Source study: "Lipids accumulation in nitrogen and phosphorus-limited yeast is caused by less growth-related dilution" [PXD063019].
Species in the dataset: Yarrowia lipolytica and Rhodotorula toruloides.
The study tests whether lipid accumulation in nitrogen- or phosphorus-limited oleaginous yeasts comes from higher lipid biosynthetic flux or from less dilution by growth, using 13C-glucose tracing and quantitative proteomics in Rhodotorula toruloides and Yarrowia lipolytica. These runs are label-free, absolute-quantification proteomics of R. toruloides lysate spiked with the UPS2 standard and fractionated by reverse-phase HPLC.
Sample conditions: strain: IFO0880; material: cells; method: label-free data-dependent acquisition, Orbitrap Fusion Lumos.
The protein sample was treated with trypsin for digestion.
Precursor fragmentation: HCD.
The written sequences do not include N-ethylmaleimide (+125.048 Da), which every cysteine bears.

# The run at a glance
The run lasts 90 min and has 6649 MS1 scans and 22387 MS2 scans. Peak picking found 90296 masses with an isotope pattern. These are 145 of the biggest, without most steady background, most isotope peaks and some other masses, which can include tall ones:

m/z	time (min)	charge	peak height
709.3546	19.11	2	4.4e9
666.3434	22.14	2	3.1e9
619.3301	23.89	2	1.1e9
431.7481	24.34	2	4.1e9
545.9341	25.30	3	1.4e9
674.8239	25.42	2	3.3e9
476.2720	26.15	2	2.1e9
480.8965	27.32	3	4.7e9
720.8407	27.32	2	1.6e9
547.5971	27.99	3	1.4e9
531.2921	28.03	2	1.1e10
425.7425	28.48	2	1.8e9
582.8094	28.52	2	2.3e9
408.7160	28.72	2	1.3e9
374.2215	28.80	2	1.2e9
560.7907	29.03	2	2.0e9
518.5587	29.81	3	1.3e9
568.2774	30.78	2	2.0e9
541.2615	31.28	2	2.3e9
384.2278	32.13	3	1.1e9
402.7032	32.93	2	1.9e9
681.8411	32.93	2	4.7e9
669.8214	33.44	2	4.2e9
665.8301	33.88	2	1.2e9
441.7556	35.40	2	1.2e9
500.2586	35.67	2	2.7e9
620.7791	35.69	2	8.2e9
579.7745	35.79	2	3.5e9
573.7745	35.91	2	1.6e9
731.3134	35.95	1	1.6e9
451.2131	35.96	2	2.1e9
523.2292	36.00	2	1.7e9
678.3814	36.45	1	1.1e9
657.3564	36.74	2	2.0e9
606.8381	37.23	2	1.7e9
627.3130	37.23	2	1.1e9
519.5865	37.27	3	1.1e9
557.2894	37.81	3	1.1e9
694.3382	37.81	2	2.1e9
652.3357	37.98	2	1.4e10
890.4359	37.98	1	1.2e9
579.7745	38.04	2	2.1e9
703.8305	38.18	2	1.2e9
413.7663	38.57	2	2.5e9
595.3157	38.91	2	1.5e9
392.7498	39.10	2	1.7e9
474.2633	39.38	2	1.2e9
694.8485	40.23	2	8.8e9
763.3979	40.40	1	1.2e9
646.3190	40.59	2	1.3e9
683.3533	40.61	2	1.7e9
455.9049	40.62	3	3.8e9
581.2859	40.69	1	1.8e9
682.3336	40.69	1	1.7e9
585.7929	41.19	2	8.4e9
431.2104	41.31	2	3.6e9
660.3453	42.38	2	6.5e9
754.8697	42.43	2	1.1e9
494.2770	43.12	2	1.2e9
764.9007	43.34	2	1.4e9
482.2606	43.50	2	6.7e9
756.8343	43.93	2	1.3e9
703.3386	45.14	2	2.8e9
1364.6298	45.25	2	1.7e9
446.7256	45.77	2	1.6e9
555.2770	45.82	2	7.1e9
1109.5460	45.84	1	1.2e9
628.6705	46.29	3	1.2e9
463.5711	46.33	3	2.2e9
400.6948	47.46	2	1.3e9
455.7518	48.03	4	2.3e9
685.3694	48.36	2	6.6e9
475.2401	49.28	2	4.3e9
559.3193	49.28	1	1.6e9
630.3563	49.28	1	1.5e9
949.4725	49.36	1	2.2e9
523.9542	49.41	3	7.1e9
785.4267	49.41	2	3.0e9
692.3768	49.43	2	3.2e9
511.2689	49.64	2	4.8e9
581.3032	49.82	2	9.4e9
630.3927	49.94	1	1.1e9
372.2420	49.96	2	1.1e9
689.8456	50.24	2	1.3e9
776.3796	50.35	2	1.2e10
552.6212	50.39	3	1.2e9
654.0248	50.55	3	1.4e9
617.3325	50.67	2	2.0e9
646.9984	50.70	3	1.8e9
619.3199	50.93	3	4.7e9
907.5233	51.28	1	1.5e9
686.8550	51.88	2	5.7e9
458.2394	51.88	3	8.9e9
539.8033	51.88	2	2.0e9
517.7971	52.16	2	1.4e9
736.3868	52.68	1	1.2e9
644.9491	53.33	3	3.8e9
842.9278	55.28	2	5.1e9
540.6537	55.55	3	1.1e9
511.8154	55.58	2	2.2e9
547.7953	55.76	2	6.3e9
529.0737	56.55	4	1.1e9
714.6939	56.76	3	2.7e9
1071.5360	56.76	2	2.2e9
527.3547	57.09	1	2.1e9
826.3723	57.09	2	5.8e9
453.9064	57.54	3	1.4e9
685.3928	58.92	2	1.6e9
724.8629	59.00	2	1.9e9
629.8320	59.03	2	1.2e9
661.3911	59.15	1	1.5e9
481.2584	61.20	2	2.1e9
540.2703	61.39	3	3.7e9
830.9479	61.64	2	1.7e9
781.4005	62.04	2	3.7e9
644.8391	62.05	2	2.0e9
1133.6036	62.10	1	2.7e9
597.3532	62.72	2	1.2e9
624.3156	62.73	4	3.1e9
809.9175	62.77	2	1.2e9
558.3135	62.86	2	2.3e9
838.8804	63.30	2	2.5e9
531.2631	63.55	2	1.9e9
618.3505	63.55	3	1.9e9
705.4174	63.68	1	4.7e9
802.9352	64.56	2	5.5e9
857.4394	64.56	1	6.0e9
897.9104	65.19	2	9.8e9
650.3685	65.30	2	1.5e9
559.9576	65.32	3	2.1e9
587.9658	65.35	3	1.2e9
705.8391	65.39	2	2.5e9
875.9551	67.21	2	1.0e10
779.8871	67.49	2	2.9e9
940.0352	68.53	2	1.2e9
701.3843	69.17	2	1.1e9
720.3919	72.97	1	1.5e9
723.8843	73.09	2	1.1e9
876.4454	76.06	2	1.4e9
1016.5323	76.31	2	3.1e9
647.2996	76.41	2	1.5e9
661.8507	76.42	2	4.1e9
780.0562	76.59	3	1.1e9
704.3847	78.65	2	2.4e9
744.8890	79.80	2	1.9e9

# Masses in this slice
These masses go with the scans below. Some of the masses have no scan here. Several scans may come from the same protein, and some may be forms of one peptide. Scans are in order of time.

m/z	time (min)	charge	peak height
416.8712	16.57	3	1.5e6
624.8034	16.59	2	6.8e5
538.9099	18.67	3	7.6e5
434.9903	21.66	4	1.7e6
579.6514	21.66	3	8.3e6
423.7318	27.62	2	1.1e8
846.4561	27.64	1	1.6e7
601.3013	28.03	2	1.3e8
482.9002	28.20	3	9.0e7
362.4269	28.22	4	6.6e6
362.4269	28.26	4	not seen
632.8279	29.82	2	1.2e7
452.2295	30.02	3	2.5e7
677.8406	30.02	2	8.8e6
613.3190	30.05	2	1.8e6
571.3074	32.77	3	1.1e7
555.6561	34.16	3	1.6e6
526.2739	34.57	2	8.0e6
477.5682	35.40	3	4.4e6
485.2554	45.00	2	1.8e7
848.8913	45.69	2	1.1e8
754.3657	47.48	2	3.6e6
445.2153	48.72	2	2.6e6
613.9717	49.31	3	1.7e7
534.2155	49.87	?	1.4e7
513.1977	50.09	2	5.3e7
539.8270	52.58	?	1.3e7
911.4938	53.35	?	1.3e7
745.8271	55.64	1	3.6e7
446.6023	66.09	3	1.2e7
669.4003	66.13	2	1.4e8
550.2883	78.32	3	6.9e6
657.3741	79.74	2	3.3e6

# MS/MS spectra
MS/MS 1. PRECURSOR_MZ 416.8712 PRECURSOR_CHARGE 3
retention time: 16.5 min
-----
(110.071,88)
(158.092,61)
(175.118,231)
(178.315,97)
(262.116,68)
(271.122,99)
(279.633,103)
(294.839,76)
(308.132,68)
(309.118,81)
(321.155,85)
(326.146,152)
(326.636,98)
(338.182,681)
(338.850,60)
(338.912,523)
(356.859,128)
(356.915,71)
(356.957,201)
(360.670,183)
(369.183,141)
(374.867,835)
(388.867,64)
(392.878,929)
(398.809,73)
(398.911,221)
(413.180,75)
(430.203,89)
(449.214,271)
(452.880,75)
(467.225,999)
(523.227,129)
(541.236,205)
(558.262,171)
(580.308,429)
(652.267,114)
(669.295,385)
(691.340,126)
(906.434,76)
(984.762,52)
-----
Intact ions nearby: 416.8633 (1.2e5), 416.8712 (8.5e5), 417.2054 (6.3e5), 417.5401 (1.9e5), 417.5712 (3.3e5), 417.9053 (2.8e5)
Peptide: STHSQQIEYR - 98%
Interpreted peaks:
467.23 → y_3
338.18 → y_2
580.31 → y_4
669.30 → b_6
449.21 → y_3-H2O
175.12 → y_1
541.24 → b_5
326.15 → b_3
523.23 → b_5-H2O
691.34 → y_5-NH3
652.27 → b_6-NH3
271.12 → b_5++
326.64 → b_6-NH3++
110.07 → H immonium
321.16 → y_2-NH3
906.43 → y_7-NH3
413.18 → b_4
308.13 → b_3-H2O
262.12 → b_5-H2O++
158.09 → y_1-NH3

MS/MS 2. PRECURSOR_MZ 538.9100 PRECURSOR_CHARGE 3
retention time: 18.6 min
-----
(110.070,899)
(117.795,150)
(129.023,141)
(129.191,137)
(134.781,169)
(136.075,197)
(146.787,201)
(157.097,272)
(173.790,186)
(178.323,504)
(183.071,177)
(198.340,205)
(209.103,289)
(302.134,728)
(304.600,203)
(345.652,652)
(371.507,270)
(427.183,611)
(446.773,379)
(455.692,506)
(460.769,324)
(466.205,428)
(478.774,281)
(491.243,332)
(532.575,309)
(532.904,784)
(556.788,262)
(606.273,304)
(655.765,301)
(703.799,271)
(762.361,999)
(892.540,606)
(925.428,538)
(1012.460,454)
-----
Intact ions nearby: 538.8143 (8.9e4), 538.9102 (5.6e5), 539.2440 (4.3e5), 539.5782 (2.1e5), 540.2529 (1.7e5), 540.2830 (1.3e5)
Peptide: unassigned

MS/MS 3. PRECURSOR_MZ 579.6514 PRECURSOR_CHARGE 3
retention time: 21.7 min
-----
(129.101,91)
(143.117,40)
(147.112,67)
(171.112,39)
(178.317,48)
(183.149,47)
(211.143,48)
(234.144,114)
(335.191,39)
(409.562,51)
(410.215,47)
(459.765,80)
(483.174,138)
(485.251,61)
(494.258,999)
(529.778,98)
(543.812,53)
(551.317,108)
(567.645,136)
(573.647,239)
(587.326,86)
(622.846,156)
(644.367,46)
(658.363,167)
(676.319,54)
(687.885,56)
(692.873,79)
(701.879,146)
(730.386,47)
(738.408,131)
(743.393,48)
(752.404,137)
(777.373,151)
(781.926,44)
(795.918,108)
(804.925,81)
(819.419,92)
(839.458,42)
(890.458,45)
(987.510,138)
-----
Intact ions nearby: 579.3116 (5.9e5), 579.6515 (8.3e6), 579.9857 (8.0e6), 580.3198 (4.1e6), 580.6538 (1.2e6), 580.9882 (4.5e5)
Peptide: RGPRPSAPVPASAASTSK - 90%
Interpreted peaks:
573.65 → precursor-H2O+++
658.36 → b_14++
622.85 → b_13++
701.88 → b_15++
752.40 → b_16++
234.14 → y_2
795.92 → b_17++
819.42 → y_9
129.10 → y_1-H2O
587.33 → b_12++
459.77 → b_9++
692.87 → b_15-H2O++
147.11 → y_1
543.81 → b_11++
743.39 → b_16-H2O++
410.22 → y_9++
335.19 → y_3

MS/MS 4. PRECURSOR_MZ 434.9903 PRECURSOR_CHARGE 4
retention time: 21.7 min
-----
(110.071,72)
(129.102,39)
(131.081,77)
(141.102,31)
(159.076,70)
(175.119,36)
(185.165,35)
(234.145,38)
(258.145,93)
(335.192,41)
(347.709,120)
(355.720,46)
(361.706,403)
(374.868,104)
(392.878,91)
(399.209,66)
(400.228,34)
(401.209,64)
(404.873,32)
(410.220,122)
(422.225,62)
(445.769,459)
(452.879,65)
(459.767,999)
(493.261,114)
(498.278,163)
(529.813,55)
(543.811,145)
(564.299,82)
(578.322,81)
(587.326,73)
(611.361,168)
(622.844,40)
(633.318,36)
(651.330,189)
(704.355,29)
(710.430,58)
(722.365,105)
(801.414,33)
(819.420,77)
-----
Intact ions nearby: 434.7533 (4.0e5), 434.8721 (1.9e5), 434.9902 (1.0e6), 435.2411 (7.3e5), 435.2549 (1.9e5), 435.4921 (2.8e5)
Same neutral mass as scan 3, in a different charge state and at about the same time. Shared peaks include scan 3's b_9++, b_11++, b_12++, b_13++, y_2, y_3 and y_9.
Peptide: RGPRPSAPVPASAASTSK - 99%
Interpreted peaks:
459.77 → b_9++
361.71 → b_7++
651.33 → y_7
543.81 → b_11++
493.26 → y_5
722.37 → y_8
564.30 → y_6
578.32 → b_12-H2O++
819.42 → y_9
131.08 → int SA-CO
587.33 → b_12++
159.08 → int SA
401.21 → y_9-H2O++
422.23 → y_4
335.19 → y_3
622.84 → b_13++
129.10 → y_1-H2O
234.15 → y_2
633.32 → y_7-H2O
801.41 → y_9-H2O
704.36 → y_8-H2O

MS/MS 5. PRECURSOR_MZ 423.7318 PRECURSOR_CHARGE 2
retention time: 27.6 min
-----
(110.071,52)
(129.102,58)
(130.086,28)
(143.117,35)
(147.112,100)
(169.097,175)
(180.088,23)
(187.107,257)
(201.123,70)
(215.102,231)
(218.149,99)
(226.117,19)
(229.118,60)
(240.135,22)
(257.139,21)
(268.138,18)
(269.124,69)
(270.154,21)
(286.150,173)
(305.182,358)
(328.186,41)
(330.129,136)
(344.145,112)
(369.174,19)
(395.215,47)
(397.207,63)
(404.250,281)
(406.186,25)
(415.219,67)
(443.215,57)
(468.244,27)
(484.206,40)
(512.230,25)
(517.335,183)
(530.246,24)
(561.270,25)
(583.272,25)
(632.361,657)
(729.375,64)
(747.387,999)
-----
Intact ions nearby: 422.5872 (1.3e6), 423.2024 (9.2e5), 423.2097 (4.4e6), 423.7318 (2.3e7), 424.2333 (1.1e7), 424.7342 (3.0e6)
Peptide: VDDIVSAK - 99%
Interpreted peaks:
747.39 → y_7
632.36 → y_6
305.18 → y_3
404.25 → y_4
187.11 → a_2
215.10 → b_2
517.34 → y_5
330.13 → b_3
344.15 → int DDI
147.11 → y_1
218.15 → y_2
201.12 → y_2-NH3
415.22 → precursor-NH3++
729.38 → y_7-H2O
229.12 → int DI
129.10 → y_1-H2O
443.22 → b_4
328.19 → int DIV
130.09 → y_1-NH3

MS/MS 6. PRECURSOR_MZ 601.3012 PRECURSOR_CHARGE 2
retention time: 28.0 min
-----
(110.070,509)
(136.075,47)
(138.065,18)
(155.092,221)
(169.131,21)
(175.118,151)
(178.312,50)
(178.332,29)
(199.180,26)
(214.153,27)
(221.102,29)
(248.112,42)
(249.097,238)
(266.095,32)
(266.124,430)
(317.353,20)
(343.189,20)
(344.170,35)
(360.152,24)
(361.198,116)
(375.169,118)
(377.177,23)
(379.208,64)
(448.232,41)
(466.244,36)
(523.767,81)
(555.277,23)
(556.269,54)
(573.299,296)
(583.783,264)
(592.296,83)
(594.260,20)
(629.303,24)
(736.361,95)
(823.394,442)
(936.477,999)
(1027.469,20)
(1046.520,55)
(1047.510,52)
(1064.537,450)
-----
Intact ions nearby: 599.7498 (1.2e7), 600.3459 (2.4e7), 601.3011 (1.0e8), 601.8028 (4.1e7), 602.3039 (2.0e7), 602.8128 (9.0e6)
Peptide: HQLSYPVSDR - 99%
Interpreted peaks:
936.48 → y_8
110.07 → H immonium
1064.54 → y_9
823.39 → y_7
266.12 → b_2
573.30 → y_5
249.10 → b_2-NH3
175.12 → y_1
361.20 → b_3-H2O
736.36 → y_6
592.30 → precursor-H2O++
523.77 → y_9-H2O++
379.21 → b_3
1046.52 → y_9-H2O
556.27 → y_5-NH3
1047.51 → y_9-NH3
136.08 → Y immonium
248.11 → b_2-H2O
448.23 → b_4-H2O
466.24 → b_4
360.15 → y_3-NH3
629.30 → b_5
377.18 → y_3

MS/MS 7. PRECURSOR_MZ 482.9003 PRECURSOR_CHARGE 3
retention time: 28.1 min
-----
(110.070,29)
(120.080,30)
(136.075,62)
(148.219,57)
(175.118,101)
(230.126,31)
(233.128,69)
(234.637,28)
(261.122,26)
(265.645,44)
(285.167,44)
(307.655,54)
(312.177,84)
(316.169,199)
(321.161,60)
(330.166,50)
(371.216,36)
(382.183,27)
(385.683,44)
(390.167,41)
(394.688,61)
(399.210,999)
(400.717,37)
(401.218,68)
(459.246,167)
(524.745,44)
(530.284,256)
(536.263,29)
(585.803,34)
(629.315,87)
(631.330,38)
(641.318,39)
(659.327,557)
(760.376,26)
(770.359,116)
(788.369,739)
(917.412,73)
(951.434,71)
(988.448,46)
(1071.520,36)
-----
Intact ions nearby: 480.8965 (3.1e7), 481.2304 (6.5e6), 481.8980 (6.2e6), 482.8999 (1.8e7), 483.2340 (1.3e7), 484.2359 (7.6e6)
Peptide: RQNPYEEAFHR - 99%
Interpreted peaks:
399.21 → b_3
788.37 → b_6
659.33 → b_5
530.28 → y_4
459.25 → y_3
770.36 → b_6-H2O
175.12 → y_1
312.18 → y_2
917.41 → b_7
951.43 → y_7
233.13 → int PY-CO
136.08 → Y immonium
394.69 → b_6++
321.16 → b_5-H2O++
330.17 → b_5++
988.45 → b_8
265.65 → y_4++
285.17 → b_2
524.75 → y_8++
385.68 → b_6-H2O++
390.17 → int PYE
641.32 → b_5-H2O
631.33 → a_5
371.22 → a_3
230.13 → y_3++
120.08 → F immonium
110.07 → H immonium
382.18 → b_3-NH3
760.38 → a_6
261.12 → int PY

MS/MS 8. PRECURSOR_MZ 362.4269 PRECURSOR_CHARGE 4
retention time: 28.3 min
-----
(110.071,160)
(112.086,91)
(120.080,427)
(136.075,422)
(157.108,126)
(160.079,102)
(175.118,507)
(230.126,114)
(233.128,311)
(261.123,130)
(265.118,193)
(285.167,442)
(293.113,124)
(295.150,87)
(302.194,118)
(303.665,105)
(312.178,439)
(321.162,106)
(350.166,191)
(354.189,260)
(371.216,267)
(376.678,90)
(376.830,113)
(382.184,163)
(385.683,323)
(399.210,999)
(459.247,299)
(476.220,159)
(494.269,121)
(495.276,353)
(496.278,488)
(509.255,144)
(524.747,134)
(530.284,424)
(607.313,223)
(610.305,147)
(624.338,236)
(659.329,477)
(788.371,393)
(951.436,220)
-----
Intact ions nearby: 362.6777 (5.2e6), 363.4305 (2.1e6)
The same neutral mass as scan 7, in a different charge state and at about the same time. The peaks in common include scan 7's b_6, y_1, y_2, y_3, y_3++, y_4, y_7 and y_8++.
Peptide: RQNPYEEAFHR - 99%
Interpreted peaks:
399.21 → b_3
175.12 → y_1
659.33 → b_5
285.17 → b_2
312.18 → y_2
120.08 → F immonium
530.28 → y_4
136.08 → Y immonium
788.37 → b_6
385.68 → b_6-H2O++
233.13 → int PY-CO
459.25 → y_3
371.22 → a_3
951.44 → y_7
265.12 → int YE-CO
350.17 → y_8+++
382.18 → b_3-NH3
110.07 → H immonium
476.22 → y_7++
524.75 → y_8++
261.12 → int PY
157.11 → y_1-H2O
293.11 → int YE
230.13 → y_3++
321.16 → b_5-H2O++
112.09 → R-NH3 immonium
295.15 → y_2-NH3

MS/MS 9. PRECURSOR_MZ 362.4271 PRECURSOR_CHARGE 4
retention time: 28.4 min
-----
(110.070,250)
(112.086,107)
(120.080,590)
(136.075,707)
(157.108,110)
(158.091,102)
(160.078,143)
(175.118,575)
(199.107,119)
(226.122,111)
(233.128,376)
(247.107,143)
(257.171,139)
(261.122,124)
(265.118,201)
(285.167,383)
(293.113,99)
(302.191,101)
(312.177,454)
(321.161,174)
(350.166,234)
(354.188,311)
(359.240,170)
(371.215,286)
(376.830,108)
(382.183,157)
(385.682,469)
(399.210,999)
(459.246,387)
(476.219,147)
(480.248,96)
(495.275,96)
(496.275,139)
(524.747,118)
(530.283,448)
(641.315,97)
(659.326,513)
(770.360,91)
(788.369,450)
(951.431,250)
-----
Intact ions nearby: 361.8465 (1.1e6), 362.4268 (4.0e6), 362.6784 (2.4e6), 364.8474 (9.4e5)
Same neutral mass as scan 7, in a different charge state and at about the same time. Shared peaks include that scan's b_5, b_6, y_1, y_2, y_3, y_4, y_7 and y_8++.
Peptide: RQNPYEEAFHR - 99%
Interpreted peaks:
399.21 → b_3
136.08 → Y immonium
120.08 → F immonium
175.12 → y_1
659.33 → b_5
385.68 → b_6-H2O++
312.18 → y_2
788.37 → b_6
530.28 → y_4
459.25 → y_3
285.17 → b_2
233.13 → int PY-CO
371.22 → a_3
110.07 → H immonium
951.43 → y_7
350.17 → y_8+++
265.12 → int YE-CO
321.16 → b_5-H2O++
382.18 → b_3-NH3
476.22 → y_7++
257.17 → a_2
261.12 → int PY
524.75 → y_8++
157.11 → y_1-H2O
112.09 → R-NH3 immonium
158.09 → y_1-NH3
293.11 → int YE
641.32 → b_5-H2O
770.36 → b_6-H2O

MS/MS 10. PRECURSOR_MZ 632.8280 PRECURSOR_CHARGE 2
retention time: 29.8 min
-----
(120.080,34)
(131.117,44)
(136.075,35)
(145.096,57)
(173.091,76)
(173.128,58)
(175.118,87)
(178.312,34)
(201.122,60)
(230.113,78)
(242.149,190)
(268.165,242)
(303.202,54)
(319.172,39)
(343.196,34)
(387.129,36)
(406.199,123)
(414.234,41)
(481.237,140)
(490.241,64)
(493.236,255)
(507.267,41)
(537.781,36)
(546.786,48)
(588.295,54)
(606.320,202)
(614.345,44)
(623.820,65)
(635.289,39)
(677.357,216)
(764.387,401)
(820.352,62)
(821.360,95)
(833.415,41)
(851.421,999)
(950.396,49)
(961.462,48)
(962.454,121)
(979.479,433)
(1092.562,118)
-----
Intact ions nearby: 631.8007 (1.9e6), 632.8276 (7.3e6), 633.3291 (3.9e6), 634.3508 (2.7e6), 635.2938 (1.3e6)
Peptide: ATLQSSALSSGSR - 99%
Interpreted peaks:
851.42 → y_9
979.48 → y_10
764.39 → y_8
493.24 → y_5
268.17 → b_3-H2O
677.36 → y_7
606.32 → y_6
242.15 → int LQ
481.24 → y_10-H2O++
962.45 → y_10-NH3
1092.56 → y_11
175.12 → y_1
173.09 → b_2
623.82 → precursor-H2O++
490.24 → y_10++
201.12 → int LS
173.13 → int LS-CO
145.10 → a_2
588.30 → b_6
546.79 → y_11++
961.46 → y_10-H2O
833.42 → y_9-H2O
414.23 → b_4
319.17 → y_3
537.78 → y_11-H2O++
343.20 → int TLQ

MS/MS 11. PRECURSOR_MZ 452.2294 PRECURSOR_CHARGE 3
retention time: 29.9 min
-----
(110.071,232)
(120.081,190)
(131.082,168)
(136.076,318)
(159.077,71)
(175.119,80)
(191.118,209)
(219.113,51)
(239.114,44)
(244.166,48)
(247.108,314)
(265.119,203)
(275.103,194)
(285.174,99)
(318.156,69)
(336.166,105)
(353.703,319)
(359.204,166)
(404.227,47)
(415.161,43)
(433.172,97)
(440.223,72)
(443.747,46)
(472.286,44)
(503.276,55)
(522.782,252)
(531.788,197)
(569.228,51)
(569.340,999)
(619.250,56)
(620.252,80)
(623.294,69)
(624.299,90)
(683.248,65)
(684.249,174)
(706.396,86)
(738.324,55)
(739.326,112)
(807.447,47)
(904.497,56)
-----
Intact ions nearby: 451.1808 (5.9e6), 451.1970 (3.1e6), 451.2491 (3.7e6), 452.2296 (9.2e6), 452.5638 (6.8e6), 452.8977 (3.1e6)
Peptide: EYGTPTHPLPSR - 99%
Interpreted peaks:
569.34 → y_5
353.70 → y_6++
136.08 → Y immonium
522.78 → y_10-H2O++
110.07 → H immonium
265.12 → a_2
531.79 → y_10++
275.10 → b_2-H2O
131.08 → int GT-CO
359.20 → y_3
336.17 → int PTH
285.17 → y_5++
433.17 → b_4-H2O
706.40 → y_6
175.12 → y_1
159.08 → int GT
318.16 → int PTH-H2O
904.50 → y_8
503.28 → y_9++
807.45 → y_7
404.23 → y_7++
443.75 → y_8-H2O++
239.11 → int TH
472.29 → y_4

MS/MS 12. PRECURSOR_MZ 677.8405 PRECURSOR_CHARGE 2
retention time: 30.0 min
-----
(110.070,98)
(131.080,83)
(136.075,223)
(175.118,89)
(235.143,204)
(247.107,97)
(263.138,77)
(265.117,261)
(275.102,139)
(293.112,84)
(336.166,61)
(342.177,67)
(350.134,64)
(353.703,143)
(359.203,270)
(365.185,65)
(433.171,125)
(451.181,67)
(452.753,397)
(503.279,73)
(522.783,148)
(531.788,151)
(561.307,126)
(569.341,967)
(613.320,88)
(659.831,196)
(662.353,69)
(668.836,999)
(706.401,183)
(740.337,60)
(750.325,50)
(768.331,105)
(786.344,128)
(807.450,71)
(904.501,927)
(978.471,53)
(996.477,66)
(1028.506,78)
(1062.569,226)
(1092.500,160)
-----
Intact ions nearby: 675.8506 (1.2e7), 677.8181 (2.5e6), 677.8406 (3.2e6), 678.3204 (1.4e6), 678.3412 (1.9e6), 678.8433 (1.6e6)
The same neutral mass as scan 11, in a different charge state and at about the same time. The peaks in common include that scan's y_3, y_5, y_6, y_6++, y_7, y_8, y_9++ and y_10++.
Peptide: EYGTPTHPLPSR - 99%
Interpreted peaks:
668.84 → precursor-H2O++
569.34 → y_5
904.50 → y_8
452.75 → y_8++
359.20 → y_3
265.12 → a_2
1062.57 → y_10
136.08 → Y immonium
706.40 → y_6
531.79 → y_10++
522.78 → y_10-H2O++
353.70 → y_6++
275.10 → b_2-H2O
786.34 → b_7
433.17 → b_4-H2O
768.33 → b_7-H2O
110.07 → H immonium
175.12 → y_1
613.32 → y_11++
293.11 → b_2
503.28 → y_9++
807.45 → y_7
342.18 → y_3-NH3
451.18 → b_4
996.48 → b_9
350.13 → b_3
336.17 → int PTH
978.47 → b_9-H2O

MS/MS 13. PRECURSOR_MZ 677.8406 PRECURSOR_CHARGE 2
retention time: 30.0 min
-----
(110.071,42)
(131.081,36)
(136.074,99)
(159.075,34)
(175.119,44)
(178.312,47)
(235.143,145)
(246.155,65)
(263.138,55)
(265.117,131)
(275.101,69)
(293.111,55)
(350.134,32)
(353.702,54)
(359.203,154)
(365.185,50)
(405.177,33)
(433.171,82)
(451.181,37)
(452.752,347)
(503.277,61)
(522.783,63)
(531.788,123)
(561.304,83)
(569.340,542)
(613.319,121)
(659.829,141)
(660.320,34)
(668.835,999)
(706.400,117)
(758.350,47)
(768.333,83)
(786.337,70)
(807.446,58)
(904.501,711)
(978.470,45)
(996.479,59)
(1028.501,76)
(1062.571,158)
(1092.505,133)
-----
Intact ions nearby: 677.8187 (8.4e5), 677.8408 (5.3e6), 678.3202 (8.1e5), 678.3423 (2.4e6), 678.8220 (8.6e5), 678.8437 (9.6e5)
Same precursor as scan 12 and at about the same time. The peaks in common include scan 12's y_6++, y_7, y_8, y_8++, y_9++, y_10, y_10++ and y_11++.
Peptide: EYGTPTHPLPSR - 99%
Interpreted peaks:
668.84 → precursor-H2O++
904.50 → y_8
569.34 → y_5
452.75 → y_8++
1062.57 → y_10
359.20 → y_3
265.12 → a_2
531.79 → y_10++
613.32 → y_11++
706.40 → y_6
136.07 → Y immonium
768.33 → b_7-H2O
433.17 → b_4-H2O
786.34 → b_7
275.10 → b_2-H2O
522.78 → y_10-H2O++
503.28 → y_9++
996.48 → b_9
807.45 → y_7
293.11 → b_2
353.70 → y_6++
758.35 → a_7
978.47 → b_9-H2O
175.12 → y_1
110.07 → H immonium
451.18 → b_4
131.08 → int GT-CO
159.08 → int GT
350.13 → b_3

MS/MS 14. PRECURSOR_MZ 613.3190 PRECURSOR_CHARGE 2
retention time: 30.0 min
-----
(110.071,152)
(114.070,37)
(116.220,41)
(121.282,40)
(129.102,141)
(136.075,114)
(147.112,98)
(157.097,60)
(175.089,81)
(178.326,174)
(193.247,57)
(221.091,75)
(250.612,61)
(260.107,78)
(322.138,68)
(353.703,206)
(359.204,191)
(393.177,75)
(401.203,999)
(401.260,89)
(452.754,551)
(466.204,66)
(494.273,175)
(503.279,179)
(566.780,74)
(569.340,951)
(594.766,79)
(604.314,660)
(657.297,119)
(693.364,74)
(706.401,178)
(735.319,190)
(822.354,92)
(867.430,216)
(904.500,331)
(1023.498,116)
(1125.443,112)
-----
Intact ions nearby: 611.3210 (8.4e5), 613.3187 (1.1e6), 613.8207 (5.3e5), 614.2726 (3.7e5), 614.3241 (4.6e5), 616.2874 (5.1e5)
Relative to scan 11, this peptide measures about 129.04 Da lighter. The two peak together, so the shorter may have broken off the longer in the ion source. The peaks in common include that scan's y_3, y_5, y_6, y_6++, y_8 and y_9++.
Peptide: YGTPTHPLPSR - 99%
Interpreted peaks:
569.34 → y_5
604.31 → precursor-H2O++
452.75 → y_8++
904.50 → y_8
867.43 → b_8
353.70 → y_6++
359.20 → y_3
503.28 → y_9++
706.40 → y_6
494.27 → y_9-H2O++
110.07 → H immonium
657.30 → b_6
136.08 → Y immonium
221.09 → b_2
322.14 → b_3

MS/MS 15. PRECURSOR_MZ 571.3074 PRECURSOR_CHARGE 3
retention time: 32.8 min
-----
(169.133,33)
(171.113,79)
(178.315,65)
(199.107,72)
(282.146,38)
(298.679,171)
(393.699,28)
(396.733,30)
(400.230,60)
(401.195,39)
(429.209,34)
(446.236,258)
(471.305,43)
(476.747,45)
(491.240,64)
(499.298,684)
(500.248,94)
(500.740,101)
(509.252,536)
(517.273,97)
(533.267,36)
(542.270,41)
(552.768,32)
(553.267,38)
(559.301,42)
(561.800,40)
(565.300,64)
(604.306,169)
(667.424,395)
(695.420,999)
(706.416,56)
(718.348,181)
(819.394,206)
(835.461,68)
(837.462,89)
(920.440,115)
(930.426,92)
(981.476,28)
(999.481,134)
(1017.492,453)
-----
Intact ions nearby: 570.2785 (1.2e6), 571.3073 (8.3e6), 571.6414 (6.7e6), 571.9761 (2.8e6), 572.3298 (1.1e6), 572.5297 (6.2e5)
Peptide: RTAAVPVPTTNSAPSSR - 99%
Interpreted peaks:
695.42 → b_7
499.30 → b_5
509.25 → y_10++
1017.49 → y_10
667.42 → a_7
446.24 → y_4
819.39 → y_8
718.35 → y_7
298.68 → b_6++
604.31 → y_6
999.48 → y_10-H2O
920.44 → y_9
500.74 → y_10-NH3++
517.27 → y_5
500.25 → y_5-NH3
171.11 → int AV
199.11 → int PT
565.30 → precursor-H2O+++
400.23 → b_4
471.31 → a_5
401.20 → y_8-H2O++
429.21 → y_4-NH3

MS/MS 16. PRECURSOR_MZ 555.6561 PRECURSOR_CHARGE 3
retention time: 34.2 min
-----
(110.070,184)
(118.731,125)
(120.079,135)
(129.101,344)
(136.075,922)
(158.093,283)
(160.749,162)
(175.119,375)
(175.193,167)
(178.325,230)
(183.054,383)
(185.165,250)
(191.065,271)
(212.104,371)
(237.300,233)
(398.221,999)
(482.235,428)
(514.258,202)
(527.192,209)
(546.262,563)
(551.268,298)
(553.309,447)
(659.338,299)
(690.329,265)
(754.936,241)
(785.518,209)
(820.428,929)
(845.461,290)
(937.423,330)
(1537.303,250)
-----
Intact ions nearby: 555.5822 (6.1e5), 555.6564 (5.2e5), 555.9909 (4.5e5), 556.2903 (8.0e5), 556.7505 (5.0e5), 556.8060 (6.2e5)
Peptide: unknown

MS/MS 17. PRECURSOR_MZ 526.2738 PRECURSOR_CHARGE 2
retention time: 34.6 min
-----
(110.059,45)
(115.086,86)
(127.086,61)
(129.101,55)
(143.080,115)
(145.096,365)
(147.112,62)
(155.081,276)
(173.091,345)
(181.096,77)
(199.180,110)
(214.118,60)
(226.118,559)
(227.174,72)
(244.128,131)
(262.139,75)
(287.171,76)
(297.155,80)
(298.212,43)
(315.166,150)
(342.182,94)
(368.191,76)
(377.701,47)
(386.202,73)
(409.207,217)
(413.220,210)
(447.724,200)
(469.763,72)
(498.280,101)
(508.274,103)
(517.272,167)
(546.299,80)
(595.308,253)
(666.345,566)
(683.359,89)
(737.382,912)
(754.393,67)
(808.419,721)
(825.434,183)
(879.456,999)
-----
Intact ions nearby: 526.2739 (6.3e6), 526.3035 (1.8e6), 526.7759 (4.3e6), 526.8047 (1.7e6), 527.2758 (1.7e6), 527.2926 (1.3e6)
Peptide: ATAAAASVFDK - 99%
Interpreted peaks:
879.46 → y_9
737.38 → y_7
808.42 → y_8
666.35 → y_6
226.12 → b_3-H2O
145.10 → a_2
173.09 → b_2
155.08 → b_2-H2O
595.31 → y_5
409.21 → y_3
517.27 → precursor-H2O++
315.17 → b_4
244.13 → b_3
143.08 → int AA
508.27 → y_4
115.09 → int AA-CO
297.16 → b_4-H2O
287.17 → a_4
368.19 → b_5-H2O
262.14 → y_2
386.20 → b_5
147.11 → y_1
214.12 → int AAA
129.10 → y_1-H2O

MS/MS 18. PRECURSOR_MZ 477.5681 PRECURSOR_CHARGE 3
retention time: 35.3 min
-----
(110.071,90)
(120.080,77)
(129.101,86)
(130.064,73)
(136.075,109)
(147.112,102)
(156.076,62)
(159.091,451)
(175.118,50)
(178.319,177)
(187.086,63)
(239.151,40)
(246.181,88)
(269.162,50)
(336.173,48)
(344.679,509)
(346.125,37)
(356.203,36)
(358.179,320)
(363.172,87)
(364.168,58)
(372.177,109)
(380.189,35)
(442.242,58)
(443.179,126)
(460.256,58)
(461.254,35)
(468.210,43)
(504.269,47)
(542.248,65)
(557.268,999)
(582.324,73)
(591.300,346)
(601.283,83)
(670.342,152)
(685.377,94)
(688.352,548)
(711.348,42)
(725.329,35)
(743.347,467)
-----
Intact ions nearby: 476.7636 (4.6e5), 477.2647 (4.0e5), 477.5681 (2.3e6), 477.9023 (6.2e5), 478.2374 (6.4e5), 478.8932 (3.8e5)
Peptide: VRDADWPSEEVK - 99%
Interpreted peaks:
557.27 → b_5
688.35 → y_6
344.68 → y_6++
743.35 → b_6
159.09 → W immonium
591.30 → y_5
670.34 → y_6-H2O
443.18 → int PSEE
372.18 → b_6++
147.11 → y_1
246.18 → y_2
363.17 → b_6-H2O++
129.10 → y_1-H2O
120.08 → b_2-NH3++
542.25 → int PSEEV
442.24 → b_4
504.27 → y_4
239.15 → b_2-NH3
346.13 → int SEE

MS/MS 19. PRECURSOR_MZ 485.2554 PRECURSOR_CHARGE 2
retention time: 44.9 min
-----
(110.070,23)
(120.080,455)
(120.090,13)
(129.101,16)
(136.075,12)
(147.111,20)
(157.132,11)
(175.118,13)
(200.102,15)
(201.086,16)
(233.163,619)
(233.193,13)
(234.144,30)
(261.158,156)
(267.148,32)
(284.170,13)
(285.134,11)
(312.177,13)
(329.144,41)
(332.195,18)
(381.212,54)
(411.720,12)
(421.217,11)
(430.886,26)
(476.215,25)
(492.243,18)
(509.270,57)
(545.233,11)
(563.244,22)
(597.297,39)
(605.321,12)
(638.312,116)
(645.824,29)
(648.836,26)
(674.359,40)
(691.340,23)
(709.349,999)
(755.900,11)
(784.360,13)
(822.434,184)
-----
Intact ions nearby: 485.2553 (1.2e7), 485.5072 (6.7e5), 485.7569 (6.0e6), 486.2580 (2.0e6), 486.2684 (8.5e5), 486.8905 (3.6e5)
Peptide: FLAEQFSK - 99%
Interpreted peaks:
709.35 → y_6
233.16 → a_2
120.08 → F immonium
822.43 → y_7
261.16 → b_2
638.31 → y_5
509.27 → y_4
381.21 → y_3
329.14 → int AEQ
234.14 → y_2
476.22 → int AEQF
691.34 → y_6-H2O
147.11 → y_1
332.20 → b_3
492.24 → y_4-NH3
201.09 → int AE
129.10 → y_1-H2O
411.72 → y_7++

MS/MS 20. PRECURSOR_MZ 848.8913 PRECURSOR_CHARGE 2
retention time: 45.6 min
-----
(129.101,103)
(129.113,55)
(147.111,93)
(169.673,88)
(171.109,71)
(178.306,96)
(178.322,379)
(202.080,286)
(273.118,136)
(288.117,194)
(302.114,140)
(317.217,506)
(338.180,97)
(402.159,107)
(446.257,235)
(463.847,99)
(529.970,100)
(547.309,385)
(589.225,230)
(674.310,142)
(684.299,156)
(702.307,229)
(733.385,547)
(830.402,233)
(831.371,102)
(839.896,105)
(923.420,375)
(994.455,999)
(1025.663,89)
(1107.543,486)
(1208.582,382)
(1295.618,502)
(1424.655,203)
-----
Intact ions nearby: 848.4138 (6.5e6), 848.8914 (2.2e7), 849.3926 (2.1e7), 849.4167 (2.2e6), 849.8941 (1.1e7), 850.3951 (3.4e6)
Peptide: SNAESTLANDENLYR - 99%
Interpreted peaks:
994.46 → y_8
1295.62 → y_11
1107.54 → y_9
1208.58 → y_10
923.42 → y_7
202.08 → b_2
1424.66 → y_12
288.12 → int AES
273.12 → b_3
402.16 → b_4
338.18 → y_2
129.11 → R immonium

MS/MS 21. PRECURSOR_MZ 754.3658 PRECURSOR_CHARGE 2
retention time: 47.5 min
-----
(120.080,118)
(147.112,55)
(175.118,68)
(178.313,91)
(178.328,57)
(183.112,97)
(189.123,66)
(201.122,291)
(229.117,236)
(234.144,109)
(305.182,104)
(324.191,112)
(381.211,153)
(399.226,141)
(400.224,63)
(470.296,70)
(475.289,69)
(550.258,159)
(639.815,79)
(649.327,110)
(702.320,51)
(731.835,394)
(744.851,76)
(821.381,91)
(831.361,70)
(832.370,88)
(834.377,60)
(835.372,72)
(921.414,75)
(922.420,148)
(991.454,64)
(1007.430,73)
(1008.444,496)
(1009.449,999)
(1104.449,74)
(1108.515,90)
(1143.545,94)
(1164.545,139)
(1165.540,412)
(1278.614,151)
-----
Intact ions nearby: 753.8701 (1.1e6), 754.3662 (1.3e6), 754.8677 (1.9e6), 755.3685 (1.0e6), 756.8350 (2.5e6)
Peptide: EVLGVSSDEDGLASK isolated at M+2 - 90%
Interpreted peaks:
1009.45 → y_10 isotope
1008.44 → y_10
1165.54 → y_12 isotope
201.12 → a_2
229.12 → b_2
381.21 → b_4-H2O
922.42 → y_9 isotope
399.23 → b_4
1164.55 → y_12
324.19 → b_3-H2O
234.14 → y_2
305.18 → y_3
744.85 → precursor-NH3++
921.41 → y_9
475.29 → y_5
834.38 → y_8
147.11 → y_1
702.32 → y_7-NH3

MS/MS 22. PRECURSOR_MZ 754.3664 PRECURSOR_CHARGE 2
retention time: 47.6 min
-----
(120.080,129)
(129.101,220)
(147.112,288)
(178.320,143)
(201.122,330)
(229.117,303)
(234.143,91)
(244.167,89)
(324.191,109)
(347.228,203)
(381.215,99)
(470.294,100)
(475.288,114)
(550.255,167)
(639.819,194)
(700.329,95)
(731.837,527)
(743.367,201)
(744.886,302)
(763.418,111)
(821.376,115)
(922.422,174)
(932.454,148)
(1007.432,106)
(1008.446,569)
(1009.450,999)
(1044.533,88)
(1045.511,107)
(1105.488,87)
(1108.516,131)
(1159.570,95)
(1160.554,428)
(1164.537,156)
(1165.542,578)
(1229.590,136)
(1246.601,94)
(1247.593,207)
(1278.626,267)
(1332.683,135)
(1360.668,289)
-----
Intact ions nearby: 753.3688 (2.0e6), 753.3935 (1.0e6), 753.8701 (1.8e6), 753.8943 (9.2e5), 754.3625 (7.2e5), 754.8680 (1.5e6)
Peptide: EVLGVSSDEDGLASK isolated at M+2 - 85%; alternatively anything else - 15%
Interpreted peaks:
1009.45 → y_10 isotope
1165.54 → y_12 isotope
1008.45 → y_10
201.12 → a_2
229.12 → b_2
147.11 → y_1
129.10 → y_1-H2O
1164.54 → y_12
475.29 → y_5
324.19 → b_3-H2O
381.22 → b_4-H2O
234.14 → y_2

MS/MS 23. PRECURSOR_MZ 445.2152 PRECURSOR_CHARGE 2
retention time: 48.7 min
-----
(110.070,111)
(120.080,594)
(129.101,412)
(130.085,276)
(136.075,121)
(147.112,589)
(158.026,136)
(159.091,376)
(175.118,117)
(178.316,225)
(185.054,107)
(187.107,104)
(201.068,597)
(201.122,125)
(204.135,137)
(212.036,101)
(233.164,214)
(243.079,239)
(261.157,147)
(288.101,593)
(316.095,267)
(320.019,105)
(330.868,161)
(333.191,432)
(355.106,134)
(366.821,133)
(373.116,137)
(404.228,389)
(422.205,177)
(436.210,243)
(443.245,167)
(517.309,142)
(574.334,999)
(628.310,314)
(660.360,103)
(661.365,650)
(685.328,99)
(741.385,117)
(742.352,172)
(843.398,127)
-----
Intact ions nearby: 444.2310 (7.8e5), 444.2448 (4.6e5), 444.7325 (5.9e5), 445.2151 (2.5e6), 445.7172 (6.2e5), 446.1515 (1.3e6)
Peptide: CSGIAWK - 99%
Interpreted peaks:
574.33 → y_5
661.37 → y_6
201.07 → a_1
288.10 → a_2
147.11 → y_1
333.19 → y_2
129.10 → y_1-H2O
404.23 → y_3
159.09 → W immonium
130.09 → y_1-NH3
316.10 → b_2
436.21 → precursor-H2O++
517.31 → y_4
373.12 → b_3
355.11 → b_3-H2O

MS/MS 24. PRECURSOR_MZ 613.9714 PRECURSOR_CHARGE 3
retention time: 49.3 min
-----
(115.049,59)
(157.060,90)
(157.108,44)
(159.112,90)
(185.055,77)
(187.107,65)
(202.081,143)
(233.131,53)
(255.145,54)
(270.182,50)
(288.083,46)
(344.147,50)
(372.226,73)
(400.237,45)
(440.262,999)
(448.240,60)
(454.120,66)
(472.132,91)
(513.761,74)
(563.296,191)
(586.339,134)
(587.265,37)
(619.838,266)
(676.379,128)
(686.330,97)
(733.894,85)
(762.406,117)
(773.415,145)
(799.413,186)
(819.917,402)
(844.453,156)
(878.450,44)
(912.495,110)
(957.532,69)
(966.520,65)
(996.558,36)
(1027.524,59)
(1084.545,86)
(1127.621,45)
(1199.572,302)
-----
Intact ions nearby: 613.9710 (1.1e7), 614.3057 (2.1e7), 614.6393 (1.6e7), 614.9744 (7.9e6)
Peptide: SNN(deam)GDIIVMPSRDPAPR - 90%
Interpreted peaks:
440.26 → y_4
819.92 → y_15++
619.84 → y_11++
563.30 → y_10++
202.08 → b_2
676.38 → y_12++
762.41 → y_14++
472.13 → b_5-NH3
733.89 → y_13++
185.06 → b_2-NH3
513.76 → y_9++
448.24 → y_8++
255.15 → y_2-NH3
288.08 → int N(deam)GD
878.45 → y_8-NH3
157.11 → y_1-H2O

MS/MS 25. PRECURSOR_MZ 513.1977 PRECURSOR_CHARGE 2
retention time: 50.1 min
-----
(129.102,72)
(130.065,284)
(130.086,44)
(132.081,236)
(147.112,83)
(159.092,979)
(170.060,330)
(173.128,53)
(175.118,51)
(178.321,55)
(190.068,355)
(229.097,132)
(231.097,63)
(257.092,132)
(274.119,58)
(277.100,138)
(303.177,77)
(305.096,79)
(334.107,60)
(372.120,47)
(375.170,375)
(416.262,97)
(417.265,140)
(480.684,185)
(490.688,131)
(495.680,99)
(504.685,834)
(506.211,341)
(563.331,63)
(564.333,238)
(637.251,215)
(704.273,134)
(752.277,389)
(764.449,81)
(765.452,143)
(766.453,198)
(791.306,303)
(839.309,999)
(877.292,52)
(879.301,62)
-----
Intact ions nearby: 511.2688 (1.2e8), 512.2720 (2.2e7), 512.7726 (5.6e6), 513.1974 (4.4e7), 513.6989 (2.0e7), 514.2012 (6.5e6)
Peptide: WSDMMCK - 99%
Interpreted peaks:
839.31 → y_6
159.09 → W immonium
504.69 → precursor-NH3++
752.28 → y_5
375.17 → y_2
506.21 → y_3
637.25 → y_4
147.11 → y_1
129.10 → y_1-H2O
334.11 → int SDM
274.12 → b_2
130.09 → y_1-NH3

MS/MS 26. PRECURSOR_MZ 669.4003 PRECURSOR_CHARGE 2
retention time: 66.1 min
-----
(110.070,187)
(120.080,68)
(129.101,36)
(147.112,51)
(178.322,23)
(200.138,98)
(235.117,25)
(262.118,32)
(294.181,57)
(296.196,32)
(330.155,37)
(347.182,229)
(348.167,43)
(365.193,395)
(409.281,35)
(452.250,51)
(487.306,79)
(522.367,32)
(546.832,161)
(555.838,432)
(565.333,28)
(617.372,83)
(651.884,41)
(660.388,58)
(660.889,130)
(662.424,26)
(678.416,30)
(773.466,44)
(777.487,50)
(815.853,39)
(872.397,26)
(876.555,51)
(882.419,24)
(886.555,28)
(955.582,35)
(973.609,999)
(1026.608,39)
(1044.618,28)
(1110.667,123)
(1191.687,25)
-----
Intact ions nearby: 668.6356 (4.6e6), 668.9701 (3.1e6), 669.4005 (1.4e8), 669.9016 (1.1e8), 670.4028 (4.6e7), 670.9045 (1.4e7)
Peptide: NIHPVVIISAFK - 99%
Interpreted peaks:
973.61 → y_9
555.84 → y_10++
365.19 → b_3
347.18 → b_3-H2O
110.07 → H immonium
546.83 → y_10-H2O++
660.89 → precursor-NH3++
1110.67 → y_10
200.14 → a_2
487.31 → y_9++
120.08 → F immonium
660.39 → b_6
294.18 → y_2
452.25 → y_4
147.11 → y_1
876.56 → y_8
777.49 → y_7
773.47 → b_7
348.17 → b_3-NH3
1026.61 → b_10-H2O
129.10 → y_1-H2O
409.28 → int PVVI
296.20 → int PVV
522.37 → int PVVII
678.42 → y_6
886.56 → b_8
1044.62 → b_10
565.33 → y_5
235.12 → int HP
1191.69 → b_11

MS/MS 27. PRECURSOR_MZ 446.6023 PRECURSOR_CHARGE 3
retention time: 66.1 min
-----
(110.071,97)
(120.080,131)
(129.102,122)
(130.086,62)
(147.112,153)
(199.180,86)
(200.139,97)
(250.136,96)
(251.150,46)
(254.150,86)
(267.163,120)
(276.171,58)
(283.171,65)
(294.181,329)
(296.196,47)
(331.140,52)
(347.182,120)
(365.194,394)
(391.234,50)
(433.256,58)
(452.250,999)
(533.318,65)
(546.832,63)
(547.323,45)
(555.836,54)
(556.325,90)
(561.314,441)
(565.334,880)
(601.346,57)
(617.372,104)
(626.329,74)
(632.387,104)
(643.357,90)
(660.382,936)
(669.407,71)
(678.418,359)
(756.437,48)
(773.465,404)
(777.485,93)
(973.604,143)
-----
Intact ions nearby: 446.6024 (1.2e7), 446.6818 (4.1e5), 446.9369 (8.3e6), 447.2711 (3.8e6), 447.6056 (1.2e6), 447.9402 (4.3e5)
The same neutral mass as scan 26, in a different charge state and at about the same time. Shared peaks include scan 26's y_1, y_2, y_4, y_5, y_6, y_7, y_9 and y_10++.
Peptide: NIHPVVIISAFK - 99%
Interpreted peaks:
452.25 → y_4
660.38 → b_6
565.33 → y_5
561.31 → b_5
773.47 → b_7
365.19 → b_3
678.42 → y_6
294.18 → y_2
147.11 → y_1
973.60 → y_9
120.08 → F immonium
129.10 → y_1-H2O
347.18 → b_3-H2O
632.39 → a_6
110.07 → H immonium
200.14 → a_2
777.49 → y_7
643.36 → b_6-NH3
533.32 → a_5
283.17 → y_5++
546.83 → y_10-H2O++
130.09 → y_1-NH3
433.26 → int HPVV
276.17 → y_2-H2O
555.84 → y_10++
756.44 → b_7-NH3
296.20 → int PVV
251.15 → int IH
547.32 → y_5-H2O

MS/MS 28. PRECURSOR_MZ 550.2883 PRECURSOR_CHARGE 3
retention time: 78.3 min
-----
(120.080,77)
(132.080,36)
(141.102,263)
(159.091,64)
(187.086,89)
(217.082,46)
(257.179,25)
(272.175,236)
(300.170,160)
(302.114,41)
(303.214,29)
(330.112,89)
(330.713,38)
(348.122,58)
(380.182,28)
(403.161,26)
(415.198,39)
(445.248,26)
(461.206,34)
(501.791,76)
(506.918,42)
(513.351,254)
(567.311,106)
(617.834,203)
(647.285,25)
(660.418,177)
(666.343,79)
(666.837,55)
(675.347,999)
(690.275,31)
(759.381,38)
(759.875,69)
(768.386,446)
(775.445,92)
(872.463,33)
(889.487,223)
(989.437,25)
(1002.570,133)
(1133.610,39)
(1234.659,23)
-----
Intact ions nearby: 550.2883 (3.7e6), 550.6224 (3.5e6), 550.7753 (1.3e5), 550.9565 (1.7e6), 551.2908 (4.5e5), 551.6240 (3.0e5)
Peptide: LWDTMLNDFPIRK - 99%
Interpreted peaks:
675.35 → y_11++
768.39 → y_12++
513.35 → y_4
272.18 → a_2
889.49 → y_7
617.83 → y_10++
660.42 → y_5
300.17 → b_2
1002.57 → y_8
567.31 → y_9++
775.45 → y_6
330.11 → int DTM-H2O
666.34 → y_11-H2O++
120.08 → F immonium
501.79 → y_8++
759.88 → y_12-NH3++
159.09 → W immonium
348.12 → int DTM
666.84 → y_11-NH3++
217.08 → int DT
302.11 → int WD
1133.61 → y_9
415.20 → b_3
759.38 → y_12-H2O++
330.71 → y_5++
461.21 → int DTML
872.46 → y_7-NH3
303.21 → y_2
445.25 → y_7++
403.16 → int WDT
647.29 → b_5
989.44 → b_8
257.18 → y_4++
1234.66 → y_10

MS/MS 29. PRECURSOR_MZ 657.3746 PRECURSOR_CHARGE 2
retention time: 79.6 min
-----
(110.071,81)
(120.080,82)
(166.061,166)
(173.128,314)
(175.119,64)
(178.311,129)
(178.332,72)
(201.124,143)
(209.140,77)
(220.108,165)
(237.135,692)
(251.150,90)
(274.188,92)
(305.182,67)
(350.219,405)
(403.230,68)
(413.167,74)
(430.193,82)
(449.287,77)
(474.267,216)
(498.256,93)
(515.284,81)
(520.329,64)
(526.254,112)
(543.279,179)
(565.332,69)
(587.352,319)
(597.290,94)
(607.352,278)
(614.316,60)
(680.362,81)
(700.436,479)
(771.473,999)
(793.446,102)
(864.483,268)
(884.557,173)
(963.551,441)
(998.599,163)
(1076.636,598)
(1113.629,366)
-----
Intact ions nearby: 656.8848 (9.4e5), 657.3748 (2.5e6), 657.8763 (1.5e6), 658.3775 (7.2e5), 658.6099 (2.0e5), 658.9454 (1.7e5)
Peptide: SLDNLALLAEVR - 99%
Interpreted peaks:
771.47 → y_7
700.44 → y_6
1113.63 → y_10
587.35 → y_5
173.13 → a_2
474.27 → y_4
543.28 → b_5
884.56 → y_8
998.60 → y_9
201.12 → b_2
526.25 → b_5-NH3
597.29 → b_6-NH3
274.19 → y_2
430.19 → b_4
515.28 → a_5
413.17 → b_4-NH3
403.23 → y_3
175.12 → y_1
614.32 → b_6

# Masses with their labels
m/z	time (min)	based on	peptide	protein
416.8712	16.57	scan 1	STHSQQIEYR	Histone deacetylase interacting domain-containing protein (A0A2T0A540)
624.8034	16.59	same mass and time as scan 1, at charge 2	STHSQQIEYR	Histone deacetylase interacting domain-containing protein (A0A2T0A540)
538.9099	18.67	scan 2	unassigned	-
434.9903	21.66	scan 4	RGPRPSAPVPASAASTSK	PHD-type domain-containing protein (A0A0K3CLF5)
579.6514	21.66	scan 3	RGPRPSAPVPASAASTSK	PHD-type domain-containing protein (A0A0K3CLF5)
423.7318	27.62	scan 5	VDDIVSAK	T-complex protein 1 subunit gamma (A0A2T0A4M0)
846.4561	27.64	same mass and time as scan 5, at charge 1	VDDIVSAK	T-complex protein 1 subunit gamma (A0A2T0A4M0)
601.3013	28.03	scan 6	HQLSYPVSDR	Histone deacetylase interacting domain-containing protein (A0A2T0A540)
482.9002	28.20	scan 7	RQNPYEEAFHR	Histone deacetylase interacting domain-containing protein (A0A2T0A540)
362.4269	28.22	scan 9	RQNPYEEAFHR	Histone deacetylase interacting domain-containing protein (A0A2T0A540)
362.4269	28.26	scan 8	RQNPYEEAFHR	Histone deacetylase interacting domain-containing protein (A0A2T0A540)
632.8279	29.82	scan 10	ATLQSSALSSGSR	Sodium/hydrogen exchanger family-domain containing protein (A0A2T0A7U1)
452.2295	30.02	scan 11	EYGTPTHPLPSR	Histone deacetylase interacting domain-containing protein (A0A2T0A540)
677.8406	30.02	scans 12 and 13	EYGTPTHPLPSR	Histone deacetylase interacting domain-containing protein (A0A2T0A540)
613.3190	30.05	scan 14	YGTPTHPLPSR	Histone deacetylase interacting domain-containing protein (A0A2T0A540)
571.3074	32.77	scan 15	RTAAVPVPTTNSAPSSR	Histone deacetylase interacting domain-containing protein (A0A2T0A540)
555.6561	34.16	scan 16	unassigned	-
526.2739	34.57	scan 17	ATAAAASVFDK	Sodium/hydrogen exchanger family-domain containing protein (A0A2T0A7U1)
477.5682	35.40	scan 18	VRDADWPSEEVK	Histone deacetylase interacting domain-containing protein (A0A2T0A540)
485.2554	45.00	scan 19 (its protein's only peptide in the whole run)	FLAEQFSK	Phospholipid-transporting ATPase (A0A061BC33) (rests on one peptide)
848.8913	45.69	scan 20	SNAESTLANDENLYR	Histone deacetylase interacting domain-containing protein (A0A2T0A540)
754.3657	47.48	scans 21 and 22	EVLGVSSDEDGLASK isolated at M+2	Sodium/hydrogen exchanger family-domain containing protein (A0A2T0A7U1)
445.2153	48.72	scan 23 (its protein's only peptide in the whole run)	CSGIAWK	Nicotinate-nucleotide pyrophosphorylase [carboxylating] (A0A511K9U3) (rests on one peptide)
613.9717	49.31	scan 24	SNN(deam)GDIIVMPSRDPAPR	PHD-type domain-containing protein (A0A0K3CLF5)
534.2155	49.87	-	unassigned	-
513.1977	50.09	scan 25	WSDMMCK	T-complex protein 1 subunit gamma (A0A2T0A4M0)
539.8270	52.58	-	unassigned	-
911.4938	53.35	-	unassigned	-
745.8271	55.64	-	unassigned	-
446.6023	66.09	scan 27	NIHPVVIISAFK	T-complex protein 1 subunit gamma (A0A2T0A4M0)
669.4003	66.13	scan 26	NIHPVVIISAFK	T-complex protein 1 subunit gamma (A0A2T0A4M0)
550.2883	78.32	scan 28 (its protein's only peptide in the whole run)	LWDTMLNDFPIRK	Peroxin-7 (A0A061BHQ1) (rests on one peptide)
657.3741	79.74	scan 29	SLDNLALLAEVR	PHD-type domain-containing protein (A0A0K3CLF5)

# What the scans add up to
- Scans 1, 6, 7, 8, 9, 11, 12, 13, 14, 15, 18 and 20: 8 peptides of Histone deacetylase interacting domain-containing protein (AAT19DRAFT_15878, A0A2T0A540). These scans cover residues 653-663, 817-838, 969-985, 1229-1253 and 1379-1390 of its 1481 residues.
- Scans 3, 4, 24 and 29: 3 peptides of PHD-type domain-containing protein (FGENESH: predicted gene_7.287, A0A0K3CLF5). These scans cover residues 338-354, 443-454 and 492-509 of its 767 residues.
- Scans 5, 25, 26 and 27: 3 peptides of T-complex protein 1 subunit gamma (AAT19DRAFT_15715, A0A2T0A4M0). These scans cover residues 114-125, 166-172 and 516-523 of its 542 residues.
- Scans 10, 17, 21 and 22: 3 peptides of Sodium/hydrogen exchanger family-domain containing protein (AAT19DRAFT_15655, A0A2T0A7U1). These scans cover residues 33-43, 779-793 and 889-901 of its 998 residues.